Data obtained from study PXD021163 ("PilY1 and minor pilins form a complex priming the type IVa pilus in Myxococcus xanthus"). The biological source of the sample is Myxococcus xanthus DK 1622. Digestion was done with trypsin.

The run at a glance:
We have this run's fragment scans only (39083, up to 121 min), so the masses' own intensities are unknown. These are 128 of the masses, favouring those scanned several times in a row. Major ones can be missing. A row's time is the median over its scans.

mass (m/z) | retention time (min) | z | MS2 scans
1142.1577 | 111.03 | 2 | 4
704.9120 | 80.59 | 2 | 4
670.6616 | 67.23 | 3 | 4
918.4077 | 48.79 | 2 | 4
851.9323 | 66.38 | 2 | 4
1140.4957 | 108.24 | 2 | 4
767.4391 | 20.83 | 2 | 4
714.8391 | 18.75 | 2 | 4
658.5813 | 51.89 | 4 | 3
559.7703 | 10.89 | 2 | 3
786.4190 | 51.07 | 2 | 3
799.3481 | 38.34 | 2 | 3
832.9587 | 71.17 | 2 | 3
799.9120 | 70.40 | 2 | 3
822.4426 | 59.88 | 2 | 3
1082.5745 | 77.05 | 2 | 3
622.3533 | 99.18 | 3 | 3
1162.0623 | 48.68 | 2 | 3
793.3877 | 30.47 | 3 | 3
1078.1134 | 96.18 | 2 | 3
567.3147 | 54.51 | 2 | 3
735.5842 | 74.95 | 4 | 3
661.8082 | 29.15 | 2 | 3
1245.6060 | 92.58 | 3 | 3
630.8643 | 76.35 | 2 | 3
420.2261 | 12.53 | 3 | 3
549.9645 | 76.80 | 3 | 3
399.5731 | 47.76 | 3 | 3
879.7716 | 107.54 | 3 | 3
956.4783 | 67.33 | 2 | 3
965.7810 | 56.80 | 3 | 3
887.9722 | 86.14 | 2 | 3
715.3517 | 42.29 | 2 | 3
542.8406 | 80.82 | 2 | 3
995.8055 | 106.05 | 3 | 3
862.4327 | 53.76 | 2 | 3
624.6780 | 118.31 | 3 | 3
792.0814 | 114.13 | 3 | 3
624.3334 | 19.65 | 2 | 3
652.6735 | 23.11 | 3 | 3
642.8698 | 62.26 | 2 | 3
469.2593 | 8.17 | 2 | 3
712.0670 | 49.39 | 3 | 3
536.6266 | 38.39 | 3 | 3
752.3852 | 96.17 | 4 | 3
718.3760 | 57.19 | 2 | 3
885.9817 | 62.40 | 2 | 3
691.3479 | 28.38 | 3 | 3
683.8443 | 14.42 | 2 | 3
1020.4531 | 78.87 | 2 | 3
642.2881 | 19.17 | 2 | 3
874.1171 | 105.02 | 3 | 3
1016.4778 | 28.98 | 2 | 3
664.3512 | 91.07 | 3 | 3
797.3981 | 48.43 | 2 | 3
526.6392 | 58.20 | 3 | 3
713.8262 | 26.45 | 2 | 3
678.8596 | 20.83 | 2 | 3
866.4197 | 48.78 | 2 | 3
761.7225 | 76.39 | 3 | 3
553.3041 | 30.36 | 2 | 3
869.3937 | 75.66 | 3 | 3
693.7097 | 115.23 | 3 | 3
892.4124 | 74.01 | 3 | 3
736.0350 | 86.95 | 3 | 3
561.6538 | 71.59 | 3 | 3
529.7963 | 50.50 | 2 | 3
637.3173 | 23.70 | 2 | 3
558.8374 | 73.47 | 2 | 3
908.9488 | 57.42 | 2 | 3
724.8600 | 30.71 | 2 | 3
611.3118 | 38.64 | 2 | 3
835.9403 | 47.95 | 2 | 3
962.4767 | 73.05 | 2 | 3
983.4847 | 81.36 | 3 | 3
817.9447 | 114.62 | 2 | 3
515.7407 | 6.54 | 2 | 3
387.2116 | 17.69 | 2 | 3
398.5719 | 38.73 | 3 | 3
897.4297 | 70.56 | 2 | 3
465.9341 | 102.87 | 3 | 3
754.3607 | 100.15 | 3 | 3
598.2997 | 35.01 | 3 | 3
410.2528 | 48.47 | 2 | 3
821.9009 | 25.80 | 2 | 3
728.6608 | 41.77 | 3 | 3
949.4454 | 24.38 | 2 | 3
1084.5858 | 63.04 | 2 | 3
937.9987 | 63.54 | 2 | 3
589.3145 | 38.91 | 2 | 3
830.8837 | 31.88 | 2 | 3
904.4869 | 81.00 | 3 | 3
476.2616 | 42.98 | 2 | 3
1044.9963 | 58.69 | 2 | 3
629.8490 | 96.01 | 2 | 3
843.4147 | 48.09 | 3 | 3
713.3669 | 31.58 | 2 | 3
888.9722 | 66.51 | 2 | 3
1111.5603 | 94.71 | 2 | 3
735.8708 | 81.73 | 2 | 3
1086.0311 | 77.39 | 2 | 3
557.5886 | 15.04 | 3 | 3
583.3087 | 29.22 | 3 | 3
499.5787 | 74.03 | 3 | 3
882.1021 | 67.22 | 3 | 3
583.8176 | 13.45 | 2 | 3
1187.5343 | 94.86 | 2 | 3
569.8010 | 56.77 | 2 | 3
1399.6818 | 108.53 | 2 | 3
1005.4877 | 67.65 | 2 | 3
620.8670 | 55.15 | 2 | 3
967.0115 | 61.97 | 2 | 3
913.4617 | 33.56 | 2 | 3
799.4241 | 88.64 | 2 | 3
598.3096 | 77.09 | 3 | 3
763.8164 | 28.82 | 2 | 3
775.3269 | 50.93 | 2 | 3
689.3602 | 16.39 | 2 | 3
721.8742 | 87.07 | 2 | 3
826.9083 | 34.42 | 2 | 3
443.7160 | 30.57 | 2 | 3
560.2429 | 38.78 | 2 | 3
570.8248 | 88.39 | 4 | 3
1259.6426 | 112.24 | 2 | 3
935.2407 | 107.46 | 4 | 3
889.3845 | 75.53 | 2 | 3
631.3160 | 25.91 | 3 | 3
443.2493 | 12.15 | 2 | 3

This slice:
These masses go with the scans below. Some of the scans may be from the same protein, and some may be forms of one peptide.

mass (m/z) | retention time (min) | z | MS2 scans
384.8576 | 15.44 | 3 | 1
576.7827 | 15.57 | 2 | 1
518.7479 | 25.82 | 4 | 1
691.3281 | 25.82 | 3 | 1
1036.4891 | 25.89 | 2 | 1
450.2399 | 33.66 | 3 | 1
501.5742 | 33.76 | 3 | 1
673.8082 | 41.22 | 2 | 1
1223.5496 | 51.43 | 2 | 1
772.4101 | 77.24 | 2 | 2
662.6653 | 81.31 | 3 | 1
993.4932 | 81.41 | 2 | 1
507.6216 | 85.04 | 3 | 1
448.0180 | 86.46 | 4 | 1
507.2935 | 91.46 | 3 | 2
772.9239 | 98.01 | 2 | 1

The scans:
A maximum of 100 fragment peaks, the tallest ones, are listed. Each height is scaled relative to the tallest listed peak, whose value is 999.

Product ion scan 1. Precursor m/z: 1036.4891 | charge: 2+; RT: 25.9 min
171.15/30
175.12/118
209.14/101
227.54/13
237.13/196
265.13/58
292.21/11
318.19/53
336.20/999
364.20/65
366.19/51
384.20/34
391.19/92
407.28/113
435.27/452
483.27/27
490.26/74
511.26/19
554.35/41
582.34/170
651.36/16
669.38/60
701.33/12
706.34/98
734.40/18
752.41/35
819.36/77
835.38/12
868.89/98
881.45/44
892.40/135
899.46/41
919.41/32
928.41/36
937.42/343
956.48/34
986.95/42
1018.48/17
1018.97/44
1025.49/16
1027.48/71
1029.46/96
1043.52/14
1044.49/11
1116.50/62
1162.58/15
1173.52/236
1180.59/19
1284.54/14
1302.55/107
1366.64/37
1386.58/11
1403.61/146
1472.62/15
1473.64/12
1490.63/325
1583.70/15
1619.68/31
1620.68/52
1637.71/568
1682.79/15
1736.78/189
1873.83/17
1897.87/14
Peaks accounted for: b3 (336.20); y15 (1637.71); b4 (435.27); y17^2 (937.42); y14 (1490.63); y11 (1173.52); internal VH (237.13); y16 (1736.78); b5 (582.34); y13 (1403.61); y8 (892.40); y1 (175.12); a4 (407.28); y12 (1302.55); internal VH-28 (209.14); y6 (706.34); y16^2 (868.89); y9 (1029.46); y3 (391.19); y15^2 (819.36); y4 (490.26); p-18^2 (1027.48); y10 (1116.50); b6 (669.38); b3-18 (318.19); y15-17 (1620.68); b8-18 (881.45); y18^2 (986.95); a5 (554.35); b8 (899.46); b13 (1366.64); y17-18^2 (928.41); b7-18 (752.41); internal HVF (384.20); b9 (956.48); y15-18 (1619.68); a2 (171.15); internal VHVF (483.27); b11 (1180.59); y17 (1873.83); b6-18 (651.36); b11-18 (1162.58); y14-18 (1472.62); b10 (1043.52); y12-18 (1284.54); b18 (1897.87); y7 (835.38); y13-17 (1386.58)
Proposed peptide: VVHVFSTEGSHGESEVSER (prob. 99%)

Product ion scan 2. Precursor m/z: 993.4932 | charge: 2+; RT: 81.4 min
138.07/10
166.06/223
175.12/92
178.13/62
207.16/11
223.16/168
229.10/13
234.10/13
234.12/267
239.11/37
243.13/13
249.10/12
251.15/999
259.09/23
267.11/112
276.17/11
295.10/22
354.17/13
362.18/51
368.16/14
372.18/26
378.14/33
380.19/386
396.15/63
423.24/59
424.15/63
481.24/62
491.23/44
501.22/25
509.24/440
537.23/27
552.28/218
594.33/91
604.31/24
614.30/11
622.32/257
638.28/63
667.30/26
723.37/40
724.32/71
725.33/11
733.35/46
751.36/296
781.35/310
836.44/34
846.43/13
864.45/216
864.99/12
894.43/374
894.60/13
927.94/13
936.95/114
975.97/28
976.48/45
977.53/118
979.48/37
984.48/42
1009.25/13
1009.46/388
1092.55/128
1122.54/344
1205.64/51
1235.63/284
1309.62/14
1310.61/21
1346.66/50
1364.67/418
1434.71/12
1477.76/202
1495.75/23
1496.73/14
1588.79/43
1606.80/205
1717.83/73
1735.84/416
Peaks accounted for: b2 (251.15); b4 (509.24); y12 (1364.67); y15 (1735.84); y9 (1009.46); b3 (380.19); y8 (894.43); y10 (1122.54); y7 (781.35); b6 (751.36); y11 (1235.63); b5 (622.32); y4 (552.28); b7 (864.45); y14 (1606.80); y13 (1477.76); a2 (223.16); b9 (1092.55); b8 (977.53); y16^2 (936.95); internal HE (267.11); y1 (175.12); b10-18^2 (594.33); y15-18 (1717.83); internal HEE (396.15); a4 (481.24); y3 (423.24); b3-18 (362.18); b10 (1205.64); y12-18 (1346.66); b6-18 (733.35); b4-18 (491.23); y14-18 (1588.79); p-18^2 (984.48); a6 (723.37); internal HE-28 (239.11); internal HEE-18 (378.14); y5 (667.30); internal EEI (372.18); internal EEIE (501.22); b5-18 (604.31); internal EE (259.09); internal EEI-18 (354.17); internal EI (243.13); y16-18^2 (927.94); b7-18 (846.43); b13 (1434.71); internal HE-18 (249.10); y2 (276.17)
Proposed peptide: LHEEIELLDIGGDEFTR (prob. 99%)

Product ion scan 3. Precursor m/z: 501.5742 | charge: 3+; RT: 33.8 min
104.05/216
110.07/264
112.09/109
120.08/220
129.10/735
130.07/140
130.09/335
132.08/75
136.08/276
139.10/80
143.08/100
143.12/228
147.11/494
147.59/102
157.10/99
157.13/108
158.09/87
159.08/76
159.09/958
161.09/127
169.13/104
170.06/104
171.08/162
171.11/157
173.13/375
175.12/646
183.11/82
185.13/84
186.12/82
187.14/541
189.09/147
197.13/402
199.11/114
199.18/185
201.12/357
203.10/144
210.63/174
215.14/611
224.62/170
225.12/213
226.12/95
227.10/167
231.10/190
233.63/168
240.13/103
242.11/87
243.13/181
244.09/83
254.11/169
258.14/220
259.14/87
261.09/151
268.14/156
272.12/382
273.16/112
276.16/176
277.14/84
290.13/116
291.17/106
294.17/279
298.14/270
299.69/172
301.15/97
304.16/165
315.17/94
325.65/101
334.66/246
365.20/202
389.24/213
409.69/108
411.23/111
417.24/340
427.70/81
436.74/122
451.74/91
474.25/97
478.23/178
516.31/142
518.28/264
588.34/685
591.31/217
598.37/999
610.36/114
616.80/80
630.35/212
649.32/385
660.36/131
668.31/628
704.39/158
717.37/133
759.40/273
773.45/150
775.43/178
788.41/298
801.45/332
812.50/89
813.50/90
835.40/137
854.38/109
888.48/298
Peaks accounted for: immonium W (159.09); y1-18 (129.10); b6 (668.31); y1 (147.11); y5 (649.32); y1-17 (130.09); b2 (294.17); immonium H (110.07); y4 (518.28); b6^2 (334.66); y2-18 (258.14); immonium M (104.05); y3 (389.24); b3 (365.20); y2 (276.16); b4-18^2 (224.62); b4^2 (233.63); b5-18^2 (268.14); y6 (835.40); immonium R-17 (112.09); y6-17^2 (409.69); b2^2 (147.59); b6-18^2 (325.65); b5^2 (277.14); b3^2 (183.11); b7^2 (427.70)
Proposed peptide: RHATSDWMELEK (prob. 99%)

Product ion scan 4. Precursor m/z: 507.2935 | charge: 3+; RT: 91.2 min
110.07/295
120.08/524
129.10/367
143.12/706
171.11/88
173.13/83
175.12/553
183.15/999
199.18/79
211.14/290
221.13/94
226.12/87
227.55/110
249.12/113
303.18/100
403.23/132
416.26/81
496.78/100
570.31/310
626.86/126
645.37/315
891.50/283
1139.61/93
Peaks accounted for: internal IP-28 (183.15); a2 (143.12); y1 (175.12); immonium F (120.08); y5 (645.37); y9^2 (570.31); internal IP (211.14); y7 (891.50); y3 (403.23); y10^2 (626.86); internal FT (249.12); y8^2 (496.78); internal FT-28 (221.13); y9 (1139.61); b2 (171.11)
Proposed peptide: GIPIFTFVNKLDR (prob. 99%)

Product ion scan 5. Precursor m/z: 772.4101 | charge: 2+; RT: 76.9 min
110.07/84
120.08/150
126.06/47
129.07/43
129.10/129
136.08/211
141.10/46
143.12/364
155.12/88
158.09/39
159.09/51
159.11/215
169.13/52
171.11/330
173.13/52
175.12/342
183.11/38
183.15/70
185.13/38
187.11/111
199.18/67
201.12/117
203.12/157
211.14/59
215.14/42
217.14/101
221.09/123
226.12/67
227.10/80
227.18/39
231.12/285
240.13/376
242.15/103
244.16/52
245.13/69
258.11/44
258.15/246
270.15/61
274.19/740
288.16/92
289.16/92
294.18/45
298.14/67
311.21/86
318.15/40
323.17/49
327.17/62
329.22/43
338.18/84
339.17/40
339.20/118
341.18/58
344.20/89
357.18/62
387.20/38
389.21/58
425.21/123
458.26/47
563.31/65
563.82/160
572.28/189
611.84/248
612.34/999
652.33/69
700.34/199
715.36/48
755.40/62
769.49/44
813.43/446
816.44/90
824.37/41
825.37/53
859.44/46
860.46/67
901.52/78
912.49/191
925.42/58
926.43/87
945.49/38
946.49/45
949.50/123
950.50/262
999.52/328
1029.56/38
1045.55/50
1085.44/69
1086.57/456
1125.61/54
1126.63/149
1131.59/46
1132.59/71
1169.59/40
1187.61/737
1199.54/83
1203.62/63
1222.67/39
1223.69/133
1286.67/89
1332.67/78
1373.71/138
Peaks accounted for: y10 (1187.61); y6 (813.43); b3-18 (240.13); a2 (143.12); y1 (175.12); b2 (171.11); y8 (999.52); b3 (258.15); internal SV-28 (159.11); immonium Y (136.08); y5 (700.34); y7 (912.49); y4 (572.28); immonium F (120.08); y12 (1373.71); y3 (425.21); b4-18 (339.20); internal IS (201.12); internal SV (187.11); internal LQ (242.15); internal SVT (288.16); y11 (1286.67); y2 (338.18); internal SVT-18 (270.15); internal IS-28 (173.13); b5 (458.26); y10-18 (1169.59); y1-17 (158.09); internal IS-18 (183.11)
Proposed peptide: GISVTSSVLQFSYR (prob. 99%)

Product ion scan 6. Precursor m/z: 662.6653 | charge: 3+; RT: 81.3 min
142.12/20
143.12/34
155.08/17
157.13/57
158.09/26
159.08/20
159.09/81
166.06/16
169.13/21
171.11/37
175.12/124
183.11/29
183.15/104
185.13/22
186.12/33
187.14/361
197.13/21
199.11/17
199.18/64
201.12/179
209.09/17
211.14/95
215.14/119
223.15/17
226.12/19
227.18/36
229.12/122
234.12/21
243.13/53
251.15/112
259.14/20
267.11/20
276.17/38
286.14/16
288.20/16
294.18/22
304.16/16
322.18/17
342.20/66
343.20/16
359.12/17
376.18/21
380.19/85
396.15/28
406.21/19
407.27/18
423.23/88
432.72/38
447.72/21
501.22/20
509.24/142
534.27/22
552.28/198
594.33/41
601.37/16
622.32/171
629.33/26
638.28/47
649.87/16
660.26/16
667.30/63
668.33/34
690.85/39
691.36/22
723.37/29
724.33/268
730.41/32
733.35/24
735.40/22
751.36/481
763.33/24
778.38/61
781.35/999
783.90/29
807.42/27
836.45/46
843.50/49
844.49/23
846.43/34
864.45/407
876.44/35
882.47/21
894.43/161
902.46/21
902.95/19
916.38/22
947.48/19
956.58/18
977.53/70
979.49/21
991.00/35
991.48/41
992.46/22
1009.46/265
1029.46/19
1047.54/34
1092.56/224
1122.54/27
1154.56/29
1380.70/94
The same neutral mass as scan 2, in a different charge state and at about the same time. Recurring here: scan 2's y2, y3, y4, y5, y7, y8, y9 and y10.
Peaks accounted for: y7 (781.35); b6 (751.36); b7 (864.45); y6 (724.33); y9 (1009.46); b9 (1092.56); y4 (552.28); internal LD-28 (201.12); b5 (622.32); y8 (894.43); b4 (509.24); y1 (175.12); internal LD (229.12); internal EI-28 (215.14); b2 (251.15); y3 (423.23); b3 (380.19); b8 (977.53); internal LLD (342.20); internal LL-28 (199.18); y5 (667.30); internal EI (243.13); a7 (836.45); a5 (594.33); y2 (276.17); b7^2 (432.72); internal IG (171.11); internal LL (227.18); internal IG-28 (143.12); b7-18 (846.43); a6 (723.37); internal HEE (396.15); y10 (1122.54); y1-17 (158.09); b6-18 (733.35); y4-18 (534.27); b6^2 (376.18); y8^2 (447.72); internal EEIE (501.22); y2-17 (259.14); internal HE (267.11); y3-17 (406.21); a2 (223.15); internal GGDE (359.12); internal DIG (286.14)
Proposed peptide: LHEEIELLDIGGDEFTR (prob. 99%)

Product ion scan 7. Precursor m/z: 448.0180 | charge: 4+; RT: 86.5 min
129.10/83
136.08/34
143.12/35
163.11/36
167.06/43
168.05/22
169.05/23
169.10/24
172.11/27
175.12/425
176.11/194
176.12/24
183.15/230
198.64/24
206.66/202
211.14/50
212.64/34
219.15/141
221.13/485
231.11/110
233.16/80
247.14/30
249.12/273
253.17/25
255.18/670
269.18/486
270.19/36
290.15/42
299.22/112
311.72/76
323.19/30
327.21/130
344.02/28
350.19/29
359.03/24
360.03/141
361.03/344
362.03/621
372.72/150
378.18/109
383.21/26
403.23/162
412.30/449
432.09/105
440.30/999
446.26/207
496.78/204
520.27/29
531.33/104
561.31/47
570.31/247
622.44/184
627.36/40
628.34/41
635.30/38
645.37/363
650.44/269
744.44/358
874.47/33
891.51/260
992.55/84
Relative to scan 4, this peptide measures about 269.18 Da heavier. Recurring here: that scan's y1, y3, y5, y7, y8^2 and y9^2. Shifted by that mass: scan 4's b2 to 440.30 (b4 here).
Peaks accounted for: b4 (440.30); b5^2 (269.18); internal FT-28 (221.13); a4 (412.30); y1 (175.12); y5 (645.37); y6 (744.44); internal FT (249.12); b6 (650.44); y7 (891.51); y9^2 (570.31); internal IP-28 (183.15); y7^2 (446.26); y8^2 (496.78); a6 (622.44); y3 (403.23); y6^2 (372.72); internal FV-28 (219.15); b3 (327.21); a3 (299.22); internal FT-18 (231.11); y4 (531.33); y8 (992.55); internal IP (211.14); y9-18^2 (561.31); y2 (290.15); y5-17 (628.34); y5-18 (627.36); b2 (270.19); y7-17 (874.47); y5^2 (323.19); internal FV (247.14); b2-17 (253.17)
Proposed peptide: LRGIPIFTFVNKLDR (prob. 99%)

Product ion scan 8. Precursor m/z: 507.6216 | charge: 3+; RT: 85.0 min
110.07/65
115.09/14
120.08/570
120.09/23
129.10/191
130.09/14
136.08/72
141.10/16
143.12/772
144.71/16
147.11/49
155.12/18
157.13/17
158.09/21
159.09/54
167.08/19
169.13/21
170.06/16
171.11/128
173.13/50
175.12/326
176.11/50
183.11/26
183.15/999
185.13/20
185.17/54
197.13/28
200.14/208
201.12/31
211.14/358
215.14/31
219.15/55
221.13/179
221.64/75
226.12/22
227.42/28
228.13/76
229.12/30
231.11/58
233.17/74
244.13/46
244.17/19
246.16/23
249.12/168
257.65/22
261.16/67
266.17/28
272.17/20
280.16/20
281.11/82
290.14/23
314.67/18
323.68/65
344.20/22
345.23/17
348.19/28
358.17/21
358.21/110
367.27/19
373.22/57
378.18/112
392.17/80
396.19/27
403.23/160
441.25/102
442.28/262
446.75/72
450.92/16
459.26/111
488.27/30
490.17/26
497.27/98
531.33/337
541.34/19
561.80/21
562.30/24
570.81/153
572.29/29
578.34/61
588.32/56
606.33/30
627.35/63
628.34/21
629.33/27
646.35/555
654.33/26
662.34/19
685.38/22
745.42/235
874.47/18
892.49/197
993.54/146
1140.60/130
Against scan 4, this peptide measures about 0.98 Da heavier. Shared peaks include scan 4's b2, y1 and y3. Shifted by that mass, divided by the ion's charge: scan 4's y5 to 646.35, y7 to 892.49, y8^2 to 497.27, y9 to 1140.60, y9^2 to 570.81.
Peaks accounted for: internal IP-28 (183.15); a2 (143.12); immonium F (120.08); y5 (646.35); internal IP (211.14); y4 (531.33); y1 (175.12); y6 (745.42); y7 (892.49); internal FT-28 (221.13); internal FT (249.12); y3 (403.23); y9^2 (570.81); y8 (993.54); y9 (1140.60); b2 (171.11); internal FTF-18 (378.18); internal PIFT (459.26); internal PIF (358.21); y8^2 (497.27); internal IF-28 (233.17); y7^2 (446.75); internal IF (261.16); y5^2 (323.68); y10^2 (627.35); internal FT-18 (231.11); y6^2 (373.22); internal N[Deamidated]K (244.13); internal LD-28 (201.12); y8-18^2 (488.27); internal PIFTF (606.33); internal LD (229.12); y4^2 (266.17); internal TFV (348.19); internal FTF (396.19); y5-17 (629.33); y9-18^2 iso1 (562.30); y2 (290.14); y4-17^2 (257.65); y9-18^2 (561.80); y5-18 (628.34); y1-17 (158.09); y5-18^2 (314.67); y7-18 (874.47); y11^3 (450.92)
Proposed peptide: GIPIFTFVN[Deamidated]KLDR (prob. 99%)

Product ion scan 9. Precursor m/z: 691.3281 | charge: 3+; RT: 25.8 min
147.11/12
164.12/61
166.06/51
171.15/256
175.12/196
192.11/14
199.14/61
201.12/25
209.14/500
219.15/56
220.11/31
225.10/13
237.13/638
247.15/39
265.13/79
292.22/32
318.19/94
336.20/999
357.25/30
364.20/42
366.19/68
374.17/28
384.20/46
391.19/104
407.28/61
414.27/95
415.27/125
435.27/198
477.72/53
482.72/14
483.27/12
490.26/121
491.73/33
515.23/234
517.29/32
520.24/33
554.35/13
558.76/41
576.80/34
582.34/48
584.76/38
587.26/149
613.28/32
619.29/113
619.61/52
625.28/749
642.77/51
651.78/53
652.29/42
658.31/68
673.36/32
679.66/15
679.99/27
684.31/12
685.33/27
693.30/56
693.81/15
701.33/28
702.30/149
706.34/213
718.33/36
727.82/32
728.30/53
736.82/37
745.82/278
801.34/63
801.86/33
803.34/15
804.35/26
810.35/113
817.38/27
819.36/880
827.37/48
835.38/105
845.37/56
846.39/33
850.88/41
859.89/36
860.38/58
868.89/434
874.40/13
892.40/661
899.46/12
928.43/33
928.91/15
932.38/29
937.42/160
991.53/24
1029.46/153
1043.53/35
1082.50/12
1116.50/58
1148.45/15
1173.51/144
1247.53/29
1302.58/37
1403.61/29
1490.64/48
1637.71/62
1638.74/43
The same neutral mass as scan 1, at another charge and at about the same time. Recurring here: that scan's y10, y11, y13, y14, y15, y15^2, y16^2 and y17^2.
Peaks accounted for: b3 (336.20); y15^2 (819.36); y17^3 (625.28); y8 (892.40); internal VH (237.13); internal VH-28 (209.14); y16^2 (868.89); y14^2 (745.82); a2 (171.15); y9^2 (515.23); y6 (706.34); b4 (435.27); y1 (175.12); y17^2 (937.42); y9 (1029.46); y13^2 (702.30); y11^2 (587.26); y11 (1173.51); y4 (490.26); y15-18^2 (810.35); y7 (835.38); y3 (391.19); b3-18 (318.19); y18^3 (658.31); y15 (1637.71); b2 (199.14); a4 (407.28); y16-17^2 (860.38); y10 (1116.50); y13-18^2 (693.30); internal VF-28 (219.15); y12^2 (651.78); y12-18^2 (642.77); y14 (1490.64); b5 (582.34); internal HVF (384.20); internal VF (247.15); y16-18^2 (859.89); y13 (1403.61); y3-17 (374.17); p-18^3 (685.33); y17-17^2 (928.91); y8-18 (874.40); internal SH (225.10); b8 (899.46); internal VHVF (483.27)
Proposed peptide: VVHVFSTEGSHGESEVSER (prob. 99%)

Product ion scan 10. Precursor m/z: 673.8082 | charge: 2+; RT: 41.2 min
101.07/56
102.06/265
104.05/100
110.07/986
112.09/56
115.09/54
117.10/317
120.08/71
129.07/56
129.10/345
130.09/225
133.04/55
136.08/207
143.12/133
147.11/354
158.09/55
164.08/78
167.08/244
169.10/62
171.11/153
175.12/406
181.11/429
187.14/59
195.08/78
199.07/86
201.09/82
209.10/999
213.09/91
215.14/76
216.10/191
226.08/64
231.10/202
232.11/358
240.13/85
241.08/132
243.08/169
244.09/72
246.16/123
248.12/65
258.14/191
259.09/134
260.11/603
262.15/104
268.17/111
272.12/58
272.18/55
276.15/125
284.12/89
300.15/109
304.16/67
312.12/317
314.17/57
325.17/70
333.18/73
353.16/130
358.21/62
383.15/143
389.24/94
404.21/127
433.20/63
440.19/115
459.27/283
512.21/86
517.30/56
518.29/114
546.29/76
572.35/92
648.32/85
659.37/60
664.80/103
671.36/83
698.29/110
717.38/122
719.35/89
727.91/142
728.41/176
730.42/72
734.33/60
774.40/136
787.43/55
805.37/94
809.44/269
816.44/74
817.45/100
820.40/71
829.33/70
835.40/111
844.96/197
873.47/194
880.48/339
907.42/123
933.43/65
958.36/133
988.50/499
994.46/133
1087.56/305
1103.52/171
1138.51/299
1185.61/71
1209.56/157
Relative to scan 3, the neutral mass is about 156.10 Da lighter. Shared peaks include scan 3's y1, y2, y3, y4 and y6. Shifted by that mass: scan 3's b3 to 209.10 (b2 here), b6 to 512.21 (b5 here).
Peaks accounted for: b2 (209.10); immonium H (110.07); a2 (181.11); y1 (147.11); y1-18 (129.10); y9 (1138.51); immonium E (102.06); y1-17 (130.09); y2-18 (258.14); y10 (1209.56); b8 (958.36); y2 (276.15); y4 (518.29); y6 (835.40); b6 (698.29); p-18^2 (664.80); immonium M (104.05); y3 (389.24); b5 (512.21); y5^2 (325.17); b7 (829.33)
Proposed peptide: HATSDWMELEK (prob. 99%)
Likely interfering peptide: EEAAYIRPSPSSGTLGGVAR (3+), giving y1 (175.12); y2 (246.16); b2 (259.09); y5 (459.27); y6 (572.35); y8 (730.42); y9 (817.45)

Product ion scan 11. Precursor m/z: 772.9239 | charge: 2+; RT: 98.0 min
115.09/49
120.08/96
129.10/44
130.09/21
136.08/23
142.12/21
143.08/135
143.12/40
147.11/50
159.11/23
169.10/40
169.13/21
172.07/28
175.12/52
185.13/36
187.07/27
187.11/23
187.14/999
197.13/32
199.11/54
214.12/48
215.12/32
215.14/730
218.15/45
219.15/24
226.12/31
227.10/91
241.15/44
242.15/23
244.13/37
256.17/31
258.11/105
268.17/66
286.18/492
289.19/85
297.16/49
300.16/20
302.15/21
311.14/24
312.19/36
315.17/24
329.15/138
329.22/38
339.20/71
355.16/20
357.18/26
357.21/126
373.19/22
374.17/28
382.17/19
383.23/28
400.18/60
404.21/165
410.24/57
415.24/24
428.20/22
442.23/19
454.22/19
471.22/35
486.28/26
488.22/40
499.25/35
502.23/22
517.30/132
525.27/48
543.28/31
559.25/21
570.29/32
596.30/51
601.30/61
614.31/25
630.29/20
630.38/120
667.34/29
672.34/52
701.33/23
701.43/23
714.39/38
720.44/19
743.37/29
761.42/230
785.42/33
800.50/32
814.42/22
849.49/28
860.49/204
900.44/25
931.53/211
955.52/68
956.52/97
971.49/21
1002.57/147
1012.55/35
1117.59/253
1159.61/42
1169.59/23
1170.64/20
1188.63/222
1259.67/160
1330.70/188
Peaks accounted for: a2 (187.14); b2 (215.14); b3 (286.18); y11 (1117.59); y7 (761.42); y12 (1188.63); y9 (931.53); y8 (860.49); y14 (1330.70); y4 (404.21); y13 (1259.67); y10 (1002.57); internal AAAD (329.15); internal AA (143.08); y5 (517.30); b4 (357.21); y6 (630.38); internal AAD (258.11); y3 (289.19); b4-18 (339.20); b3-18 (268.17); b5-18 (410.24); b7-18 (596.30); y1 (147.11); internal AA-28 (115.09); b6-18 (525.27); internal AAA (214.12); y2 (218.15); y1-18 (129.10); internal LA (185.13); b2-18 (197.13); b6 (543.28); internal LAA (256.17); b8-18 (667.34); internal AD (187.07); internal DAAV (357.18); b7 (614.31); internal AVML (415.24); internal AAV (242.15); internal AAVM (373.19); y1-17 (130.09); internal AVM (302.15); internal IDA (300.16)
Proposed peptide: TLAAADAAVMLIDAAK (prob. 99%)

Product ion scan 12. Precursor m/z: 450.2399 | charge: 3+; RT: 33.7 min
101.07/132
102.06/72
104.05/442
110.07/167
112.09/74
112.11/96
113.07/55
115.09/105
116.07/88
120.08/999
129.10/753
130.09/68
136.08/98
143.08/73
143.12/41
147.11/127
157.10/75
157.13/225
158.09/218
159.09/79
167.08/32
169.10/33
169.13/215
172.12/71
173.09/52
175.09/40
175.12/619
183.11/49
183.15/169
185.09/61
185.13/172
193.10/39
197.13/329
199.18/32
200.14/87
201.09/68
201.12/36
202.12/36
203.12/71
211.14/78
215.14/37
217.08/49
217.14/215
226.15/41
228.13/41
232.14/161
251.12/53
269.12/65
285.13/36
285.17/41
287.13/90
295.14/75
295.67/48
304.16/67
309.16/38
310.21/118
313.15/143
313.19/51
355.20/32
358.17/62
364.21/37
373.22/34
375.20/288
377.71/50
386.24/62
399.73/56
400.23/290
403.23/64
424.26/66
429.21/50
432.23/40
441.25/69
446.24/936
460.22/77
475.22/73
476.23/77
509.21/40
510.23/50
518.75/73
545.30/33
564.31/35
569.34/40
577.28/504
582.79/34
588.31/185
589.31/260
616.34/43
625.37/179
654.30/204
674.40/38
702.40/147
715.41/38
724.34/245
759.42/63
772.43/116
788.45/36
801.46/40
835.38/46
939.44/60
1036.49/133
Peaks accounted for: immonium F (120.08); y4 (446.24); y1 (175.12); y5 (577.28); immonium M (104.05); b4-17^2 (197.13); y3 (375.20); y6 (724.34); a2 (157.13); y1-17 (158.09); b6 (625.37); b2 (185.13); internal PSQ (313.15); y9 (1036.49); immonium Q (101.07); b7 (772.43); internal AA-28 (115.09); y2-17 (287.13); internal AK (200.14); internal PSQF (460.22); internal PSQ-18 (295.14); internal PS-28 (157.10); immonium R-17 (112.09); y9^2 (518.75); internal AA (143.08); immonium E (102.06); internal KPSQ (441.25); internal AE (201.09); y2 (304.16); y3-17 (358.17); internal PS (185.09); y8 (939.44); internal AE-28 (173.09); b6^2 (313.19); y9-17^2 (510.23); y4-17 (429.21); y7-17 (835.38); internal KP (226.15); y10^2 (582.79); internal PS-18 (167.08)
Proposed peptide: LAKPSQFMAAER (prob. 99%)

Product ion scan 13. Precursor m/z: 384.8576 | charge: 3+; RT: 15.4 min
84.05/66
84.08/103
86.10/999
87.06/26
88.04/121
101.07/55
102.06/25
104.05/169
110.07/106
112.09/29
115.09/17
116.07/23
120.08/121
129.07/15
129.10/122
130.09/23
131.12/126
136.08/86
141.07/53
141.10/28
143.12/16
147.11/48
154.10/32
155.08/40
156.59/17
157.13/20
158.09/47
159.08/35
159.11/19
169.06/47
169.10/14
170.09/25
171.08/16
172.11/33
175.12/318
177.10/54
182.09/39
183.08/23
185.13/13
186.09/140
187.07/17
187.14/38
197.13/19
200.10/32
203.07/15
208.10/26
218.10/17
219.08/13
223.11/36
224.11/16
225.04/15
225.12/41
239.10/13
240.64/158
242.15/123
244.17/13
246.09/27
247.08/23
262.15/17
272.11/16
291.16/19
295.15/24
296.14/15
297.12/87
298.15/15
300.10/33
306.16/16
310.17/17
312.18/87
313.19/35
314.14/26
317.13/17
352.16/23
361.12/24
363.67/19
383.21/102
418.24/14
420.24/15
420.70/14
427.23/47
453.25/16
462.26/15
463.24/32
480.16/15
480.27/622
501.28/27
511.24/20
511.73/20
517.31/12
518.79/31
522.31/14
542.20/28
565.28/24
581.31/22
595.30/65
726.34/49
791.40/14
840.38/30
Peaks accounted for: immonium L/I (86.10); y4 (480.27); y1 (175.12); immonium M (104.05); y4^2 (240.64); internal AN (186.09); b2 (242.15); immonium D (88.04); immonium H (110.07); y3 (383.21); y2 (312.18); immonium Q-17 (84.05); y5 (595.30); immonium Q (101.07); y6 (726.34); b4 (427.23); y1-17 (158.09); b2-17 (225.12); b3 (313.19); internal QA-28 (172.11); internal QA (200.10); y4-17 (463.24); y7 (840.38); immonium R-17 (112.09); internal PA-28 (141.10); internal NM (246.09); internal QAN (314.14); immonium N (87.06); internal NMD (361.12); y2-17 (295.15); internal MD (247.08); y9-17^2 (511.73); y9-18^2 (511.24); y6^2 (363.67); internal NM-28 (218.10); internal ANM (317.13); y2^2 (156.59); internal PAH (306.16); y5^2 (298.15); y4-18 (462.26); y7^2 (420.70); internal PA (169.10); internal MD-28 (219.08)
Proposed peptide: IQANMDPAHR (prob. 99%)

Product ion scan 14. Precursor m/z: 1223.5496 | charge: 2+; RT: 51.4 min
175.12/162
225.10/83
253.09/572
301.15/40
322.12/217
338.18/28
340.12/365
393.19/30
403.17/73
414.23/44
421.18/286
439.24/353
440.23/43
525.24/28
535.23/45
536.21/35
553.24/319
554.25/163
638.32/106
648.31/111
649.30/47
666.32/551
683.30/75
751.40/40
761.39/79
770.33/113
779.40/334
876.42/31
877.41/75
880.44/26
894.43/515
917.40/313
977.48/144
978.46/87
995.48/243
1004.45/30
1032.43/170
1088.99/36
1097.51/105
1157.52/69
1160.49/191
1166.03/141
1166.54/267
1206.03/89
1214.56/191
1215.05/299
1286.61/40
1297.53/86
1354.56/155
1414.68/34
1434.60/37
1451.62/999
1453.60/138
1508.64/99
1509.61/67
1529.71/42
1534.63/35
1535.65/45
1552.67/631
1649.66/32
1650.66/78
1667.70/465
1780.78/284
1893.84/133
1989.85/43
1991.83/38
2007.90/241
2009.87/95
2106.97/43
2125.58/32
Peaks accounted for: y12 (1451.62); y13 (1552.67); b2 (253.09); b6 (666.32); b8 (894.43); y14 (1667.70); b3 (340.12); b7 (779.40); b5 (553.24); y7 (917.40); p-17^2 (1215.05); b4-18 (421.18); y15 (1780.78); b9 (995.48); b3-18 (322.12); y9 (1160.49); y8 (1032.43); y4 (554.25); y1 (175.12); y11 (1354.56); b9-18 (977.48); y20^2 (1166.03); y6 (770.33); b6-18 (648.31); a6 (638.32); y19^2 (1097.51); b9-17 (978.46); y10 (1297.53); a2 (225.10); b7-18 (761.39); y14-17 (1650.66); b8-17 (877.41); y5 (683.30); y20-17^2 (1157.52); b6-17 (649.30); b5-18 (535.23); y13-17 (1535.65); internal SVNL (414.23); b18-18 (1989.85); y18 (2106.97); b14 (1529.71); internal SVN (301.15); b12 (1286.61); a7 (751.40); y12-17 (1434.60); y19-17^2 (1088.99); b5-17 (536.21); b13 (1414.68); b8-18 (876.42); internal TPGH (393.19); a5 (525.24); y2 (338.18)
Proposed peptide: DHSVNLLDTPGHQDFSEDTYR (prob. 99%)

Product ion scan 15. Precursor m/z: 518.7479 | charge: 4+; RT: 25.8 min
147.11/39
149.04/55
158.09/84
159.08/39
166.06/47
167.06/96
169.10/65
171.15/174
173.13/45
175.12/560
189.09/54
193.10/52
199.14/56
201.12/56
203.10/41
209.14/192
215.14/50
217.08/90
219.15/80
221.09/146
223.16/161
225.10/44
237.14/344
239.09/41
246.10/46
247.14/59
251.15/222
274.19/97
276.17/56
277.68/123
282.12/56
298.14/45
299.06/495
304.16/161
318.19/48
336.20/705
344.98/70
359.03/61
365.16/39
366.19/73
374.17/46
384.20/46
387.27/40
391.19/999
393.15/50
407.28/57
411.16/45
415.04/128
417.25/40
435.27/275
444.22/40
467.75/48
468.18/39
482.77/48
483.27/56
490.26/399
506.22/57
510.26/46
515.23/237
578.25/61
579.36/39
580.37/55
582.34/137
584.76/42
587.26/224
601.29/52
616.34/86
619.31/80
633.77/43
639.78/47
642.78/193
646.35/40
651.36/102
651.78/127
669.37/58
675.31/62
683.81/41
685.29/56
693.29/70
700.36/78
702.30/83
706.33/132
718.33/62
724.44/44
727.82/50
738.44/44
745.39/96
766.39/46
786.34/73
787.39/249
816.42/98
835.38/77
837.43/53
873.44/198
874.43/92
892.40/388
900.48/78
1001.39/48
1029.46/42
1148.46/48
The same neutral mass as scan 9, at another charge and at about the same time. The peaks in common include that scan's y6, y7, y8, y9, y9^2, y11^2, y12^2 and y13^2.
Peaks accounted for: y3 (391.19); b3 (336.20); y1 (175.12); y4 (490.26); y8 (892.40); internal VH (237.14); b4 (435.27); y9^2 (515.23); y11^2 (587.26); y12-18^2 (642.78); internal VH-28 (209.14); a2 (171.15); y2 (304.16); b5 (582.34); y6 (706.33); y12^2 (651.78); b6-18 (651.36); internal ES (217.08); y1-17 (158.09); y13^2 (702.30); y5 (619.31); internal VF-28 (219.15); y7 (835.38); y13-18^2 (693.29); b14-18^2 (718.33); y11-18^2 (578.25); internal VF (247.14); b6 (669.37); a4 (407.28); y9-18^2 (506.22); internal VHVF (483.27); b2 (199.14); internal GSH (282.12); internal ST (189.09); y5-18 (601.29); b3-18 (318.19); internal HVF (384.20); y3-17 (374.17); internal EGSH (411.16); internal SH (225.10); y9 (1029.46)
Proposed peptide: VVHVFSTEGSHGESEVSER (prob. 99%)

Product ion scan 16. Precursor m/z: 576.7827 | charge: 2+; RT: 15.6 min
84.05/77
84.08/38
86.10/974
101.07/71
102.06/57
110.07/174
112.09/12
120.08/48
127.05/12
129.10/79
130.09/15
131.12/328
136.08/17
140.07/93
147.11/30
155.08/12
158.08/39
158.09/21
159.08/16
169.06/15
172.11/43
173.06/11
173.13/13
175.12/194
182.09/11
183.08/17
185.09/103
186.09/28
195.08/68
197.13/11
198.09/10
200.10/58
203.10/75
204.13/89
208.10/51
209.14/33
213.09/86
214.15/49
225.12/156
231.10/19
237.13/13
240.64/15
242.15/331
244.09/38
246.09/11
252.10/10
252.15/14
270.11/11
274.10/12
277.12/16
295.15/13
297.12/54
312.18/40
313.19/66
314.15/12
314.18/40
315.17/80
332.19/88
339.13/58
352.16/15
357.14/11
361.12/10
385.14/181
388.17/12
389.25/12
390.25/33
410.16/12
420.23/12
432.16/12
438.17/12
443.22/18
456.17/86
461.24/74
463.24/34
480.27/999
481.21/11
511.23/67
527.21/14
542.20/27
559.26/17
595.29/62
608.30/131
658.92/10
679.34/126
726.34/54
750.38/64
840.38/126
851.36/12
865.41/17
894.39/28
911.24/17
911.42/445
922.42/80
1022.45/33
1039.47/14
The same neutral mass as scan 13, in a different charge state and at about the same time. Shared peaks include that scan's b2, b3, y1, y2, y4, y5, y6 and y7.
Peaks accounted for: y4 (480.27); immonium L/I (86.10); y8 (911.42); b2 (242.15); y1 (175.12); immonium H (110.07); b2-17 (225.12); y7 (840.38); internal DP-28 (185.09); internal DP (213.09); immonium Q-17 (84.05); immonium Q (101.07); y9-18^2 (511.23); b3 (313.19); y5 (595.29); internal QA (200.10); y6 (726.34); a2 (214.15); internal QA-28 (172.11); y2 (312.18); y4-17 (463.24); y9-17 (1022.45); internal AN (186.09); y8-17 (894.39); y1-17 (158.09); y9 (1039.47); y2-17 (295.15); internal QAN (314.15); internal ANMD (432.16); immonium R-17 (112.09); b9-17^2 (481.21); internal NM (246.09); internal NMD (361.12)
Proposed peptide: IQANMDPAHR (prob. 99%)
Likely interfering peptide: ETGDAAFEQGK (2+), giving y1 (147.11); y2 (204.13); b2 (231.10); y3 (332.19); y4 (461.24); y5 (608.30); y6 (679.34); y7 (750.38); y8 (865.41); y9 (922.42)

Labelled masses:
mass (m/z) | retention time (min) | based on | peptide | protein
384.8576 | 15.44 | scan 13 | IQANMDPAHR | prfC
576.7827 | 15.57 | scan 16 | IQANMDPAHR | prfC
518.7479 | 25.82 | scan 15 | VVHVFSTEGSHGESEVSER | prfC
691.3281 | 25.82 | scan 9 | VVHVFSTEGSHGESEVSER | prfC
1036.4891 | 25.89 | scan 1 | VVHVFSTEGSHGESEVSER | prfC
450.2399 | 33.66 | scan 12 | LAKPSQFMAAER | prfC
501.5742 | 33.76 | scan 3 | RHATSDWMELEK | prfC
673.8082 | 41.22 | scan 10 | HATSDWMELEK | prfC
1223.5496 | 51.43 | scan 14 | DHSVNLLDTPGHQDFSEDTYR | prfC
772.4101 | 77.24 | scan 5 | GISVTSSVLQFSYR | prfC
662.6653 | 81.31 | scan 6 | LHEEIELLDIGGDEFTR | prfC
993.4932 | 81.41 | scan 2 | LHEEIELLDIGGDEFTR | prfC
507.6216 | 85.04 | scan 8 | GIPIFTFVN[Deamidated]KLDR | prfC
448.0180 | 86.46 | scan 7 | LRGIPIFTFVNKLDR | prfC
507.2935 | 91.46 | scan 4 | GIPIFTFVNKLDR | prfC
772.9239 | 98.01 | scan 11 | TLAAADAAVMLIDAAK | prfC

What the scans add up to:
- Scans 1, 2, 3, 4, 5, 6, 7, 8, 9, 10, 11, 12, 13, 14, 15 and 16: 11 peptides of Peptide chain release factor 3 (prfC, Q1CZP6). These scans cover residues 52-63, 66-116, 131-145, 188-206, 227-243, 303-312 and 342-353 of its 541 residues.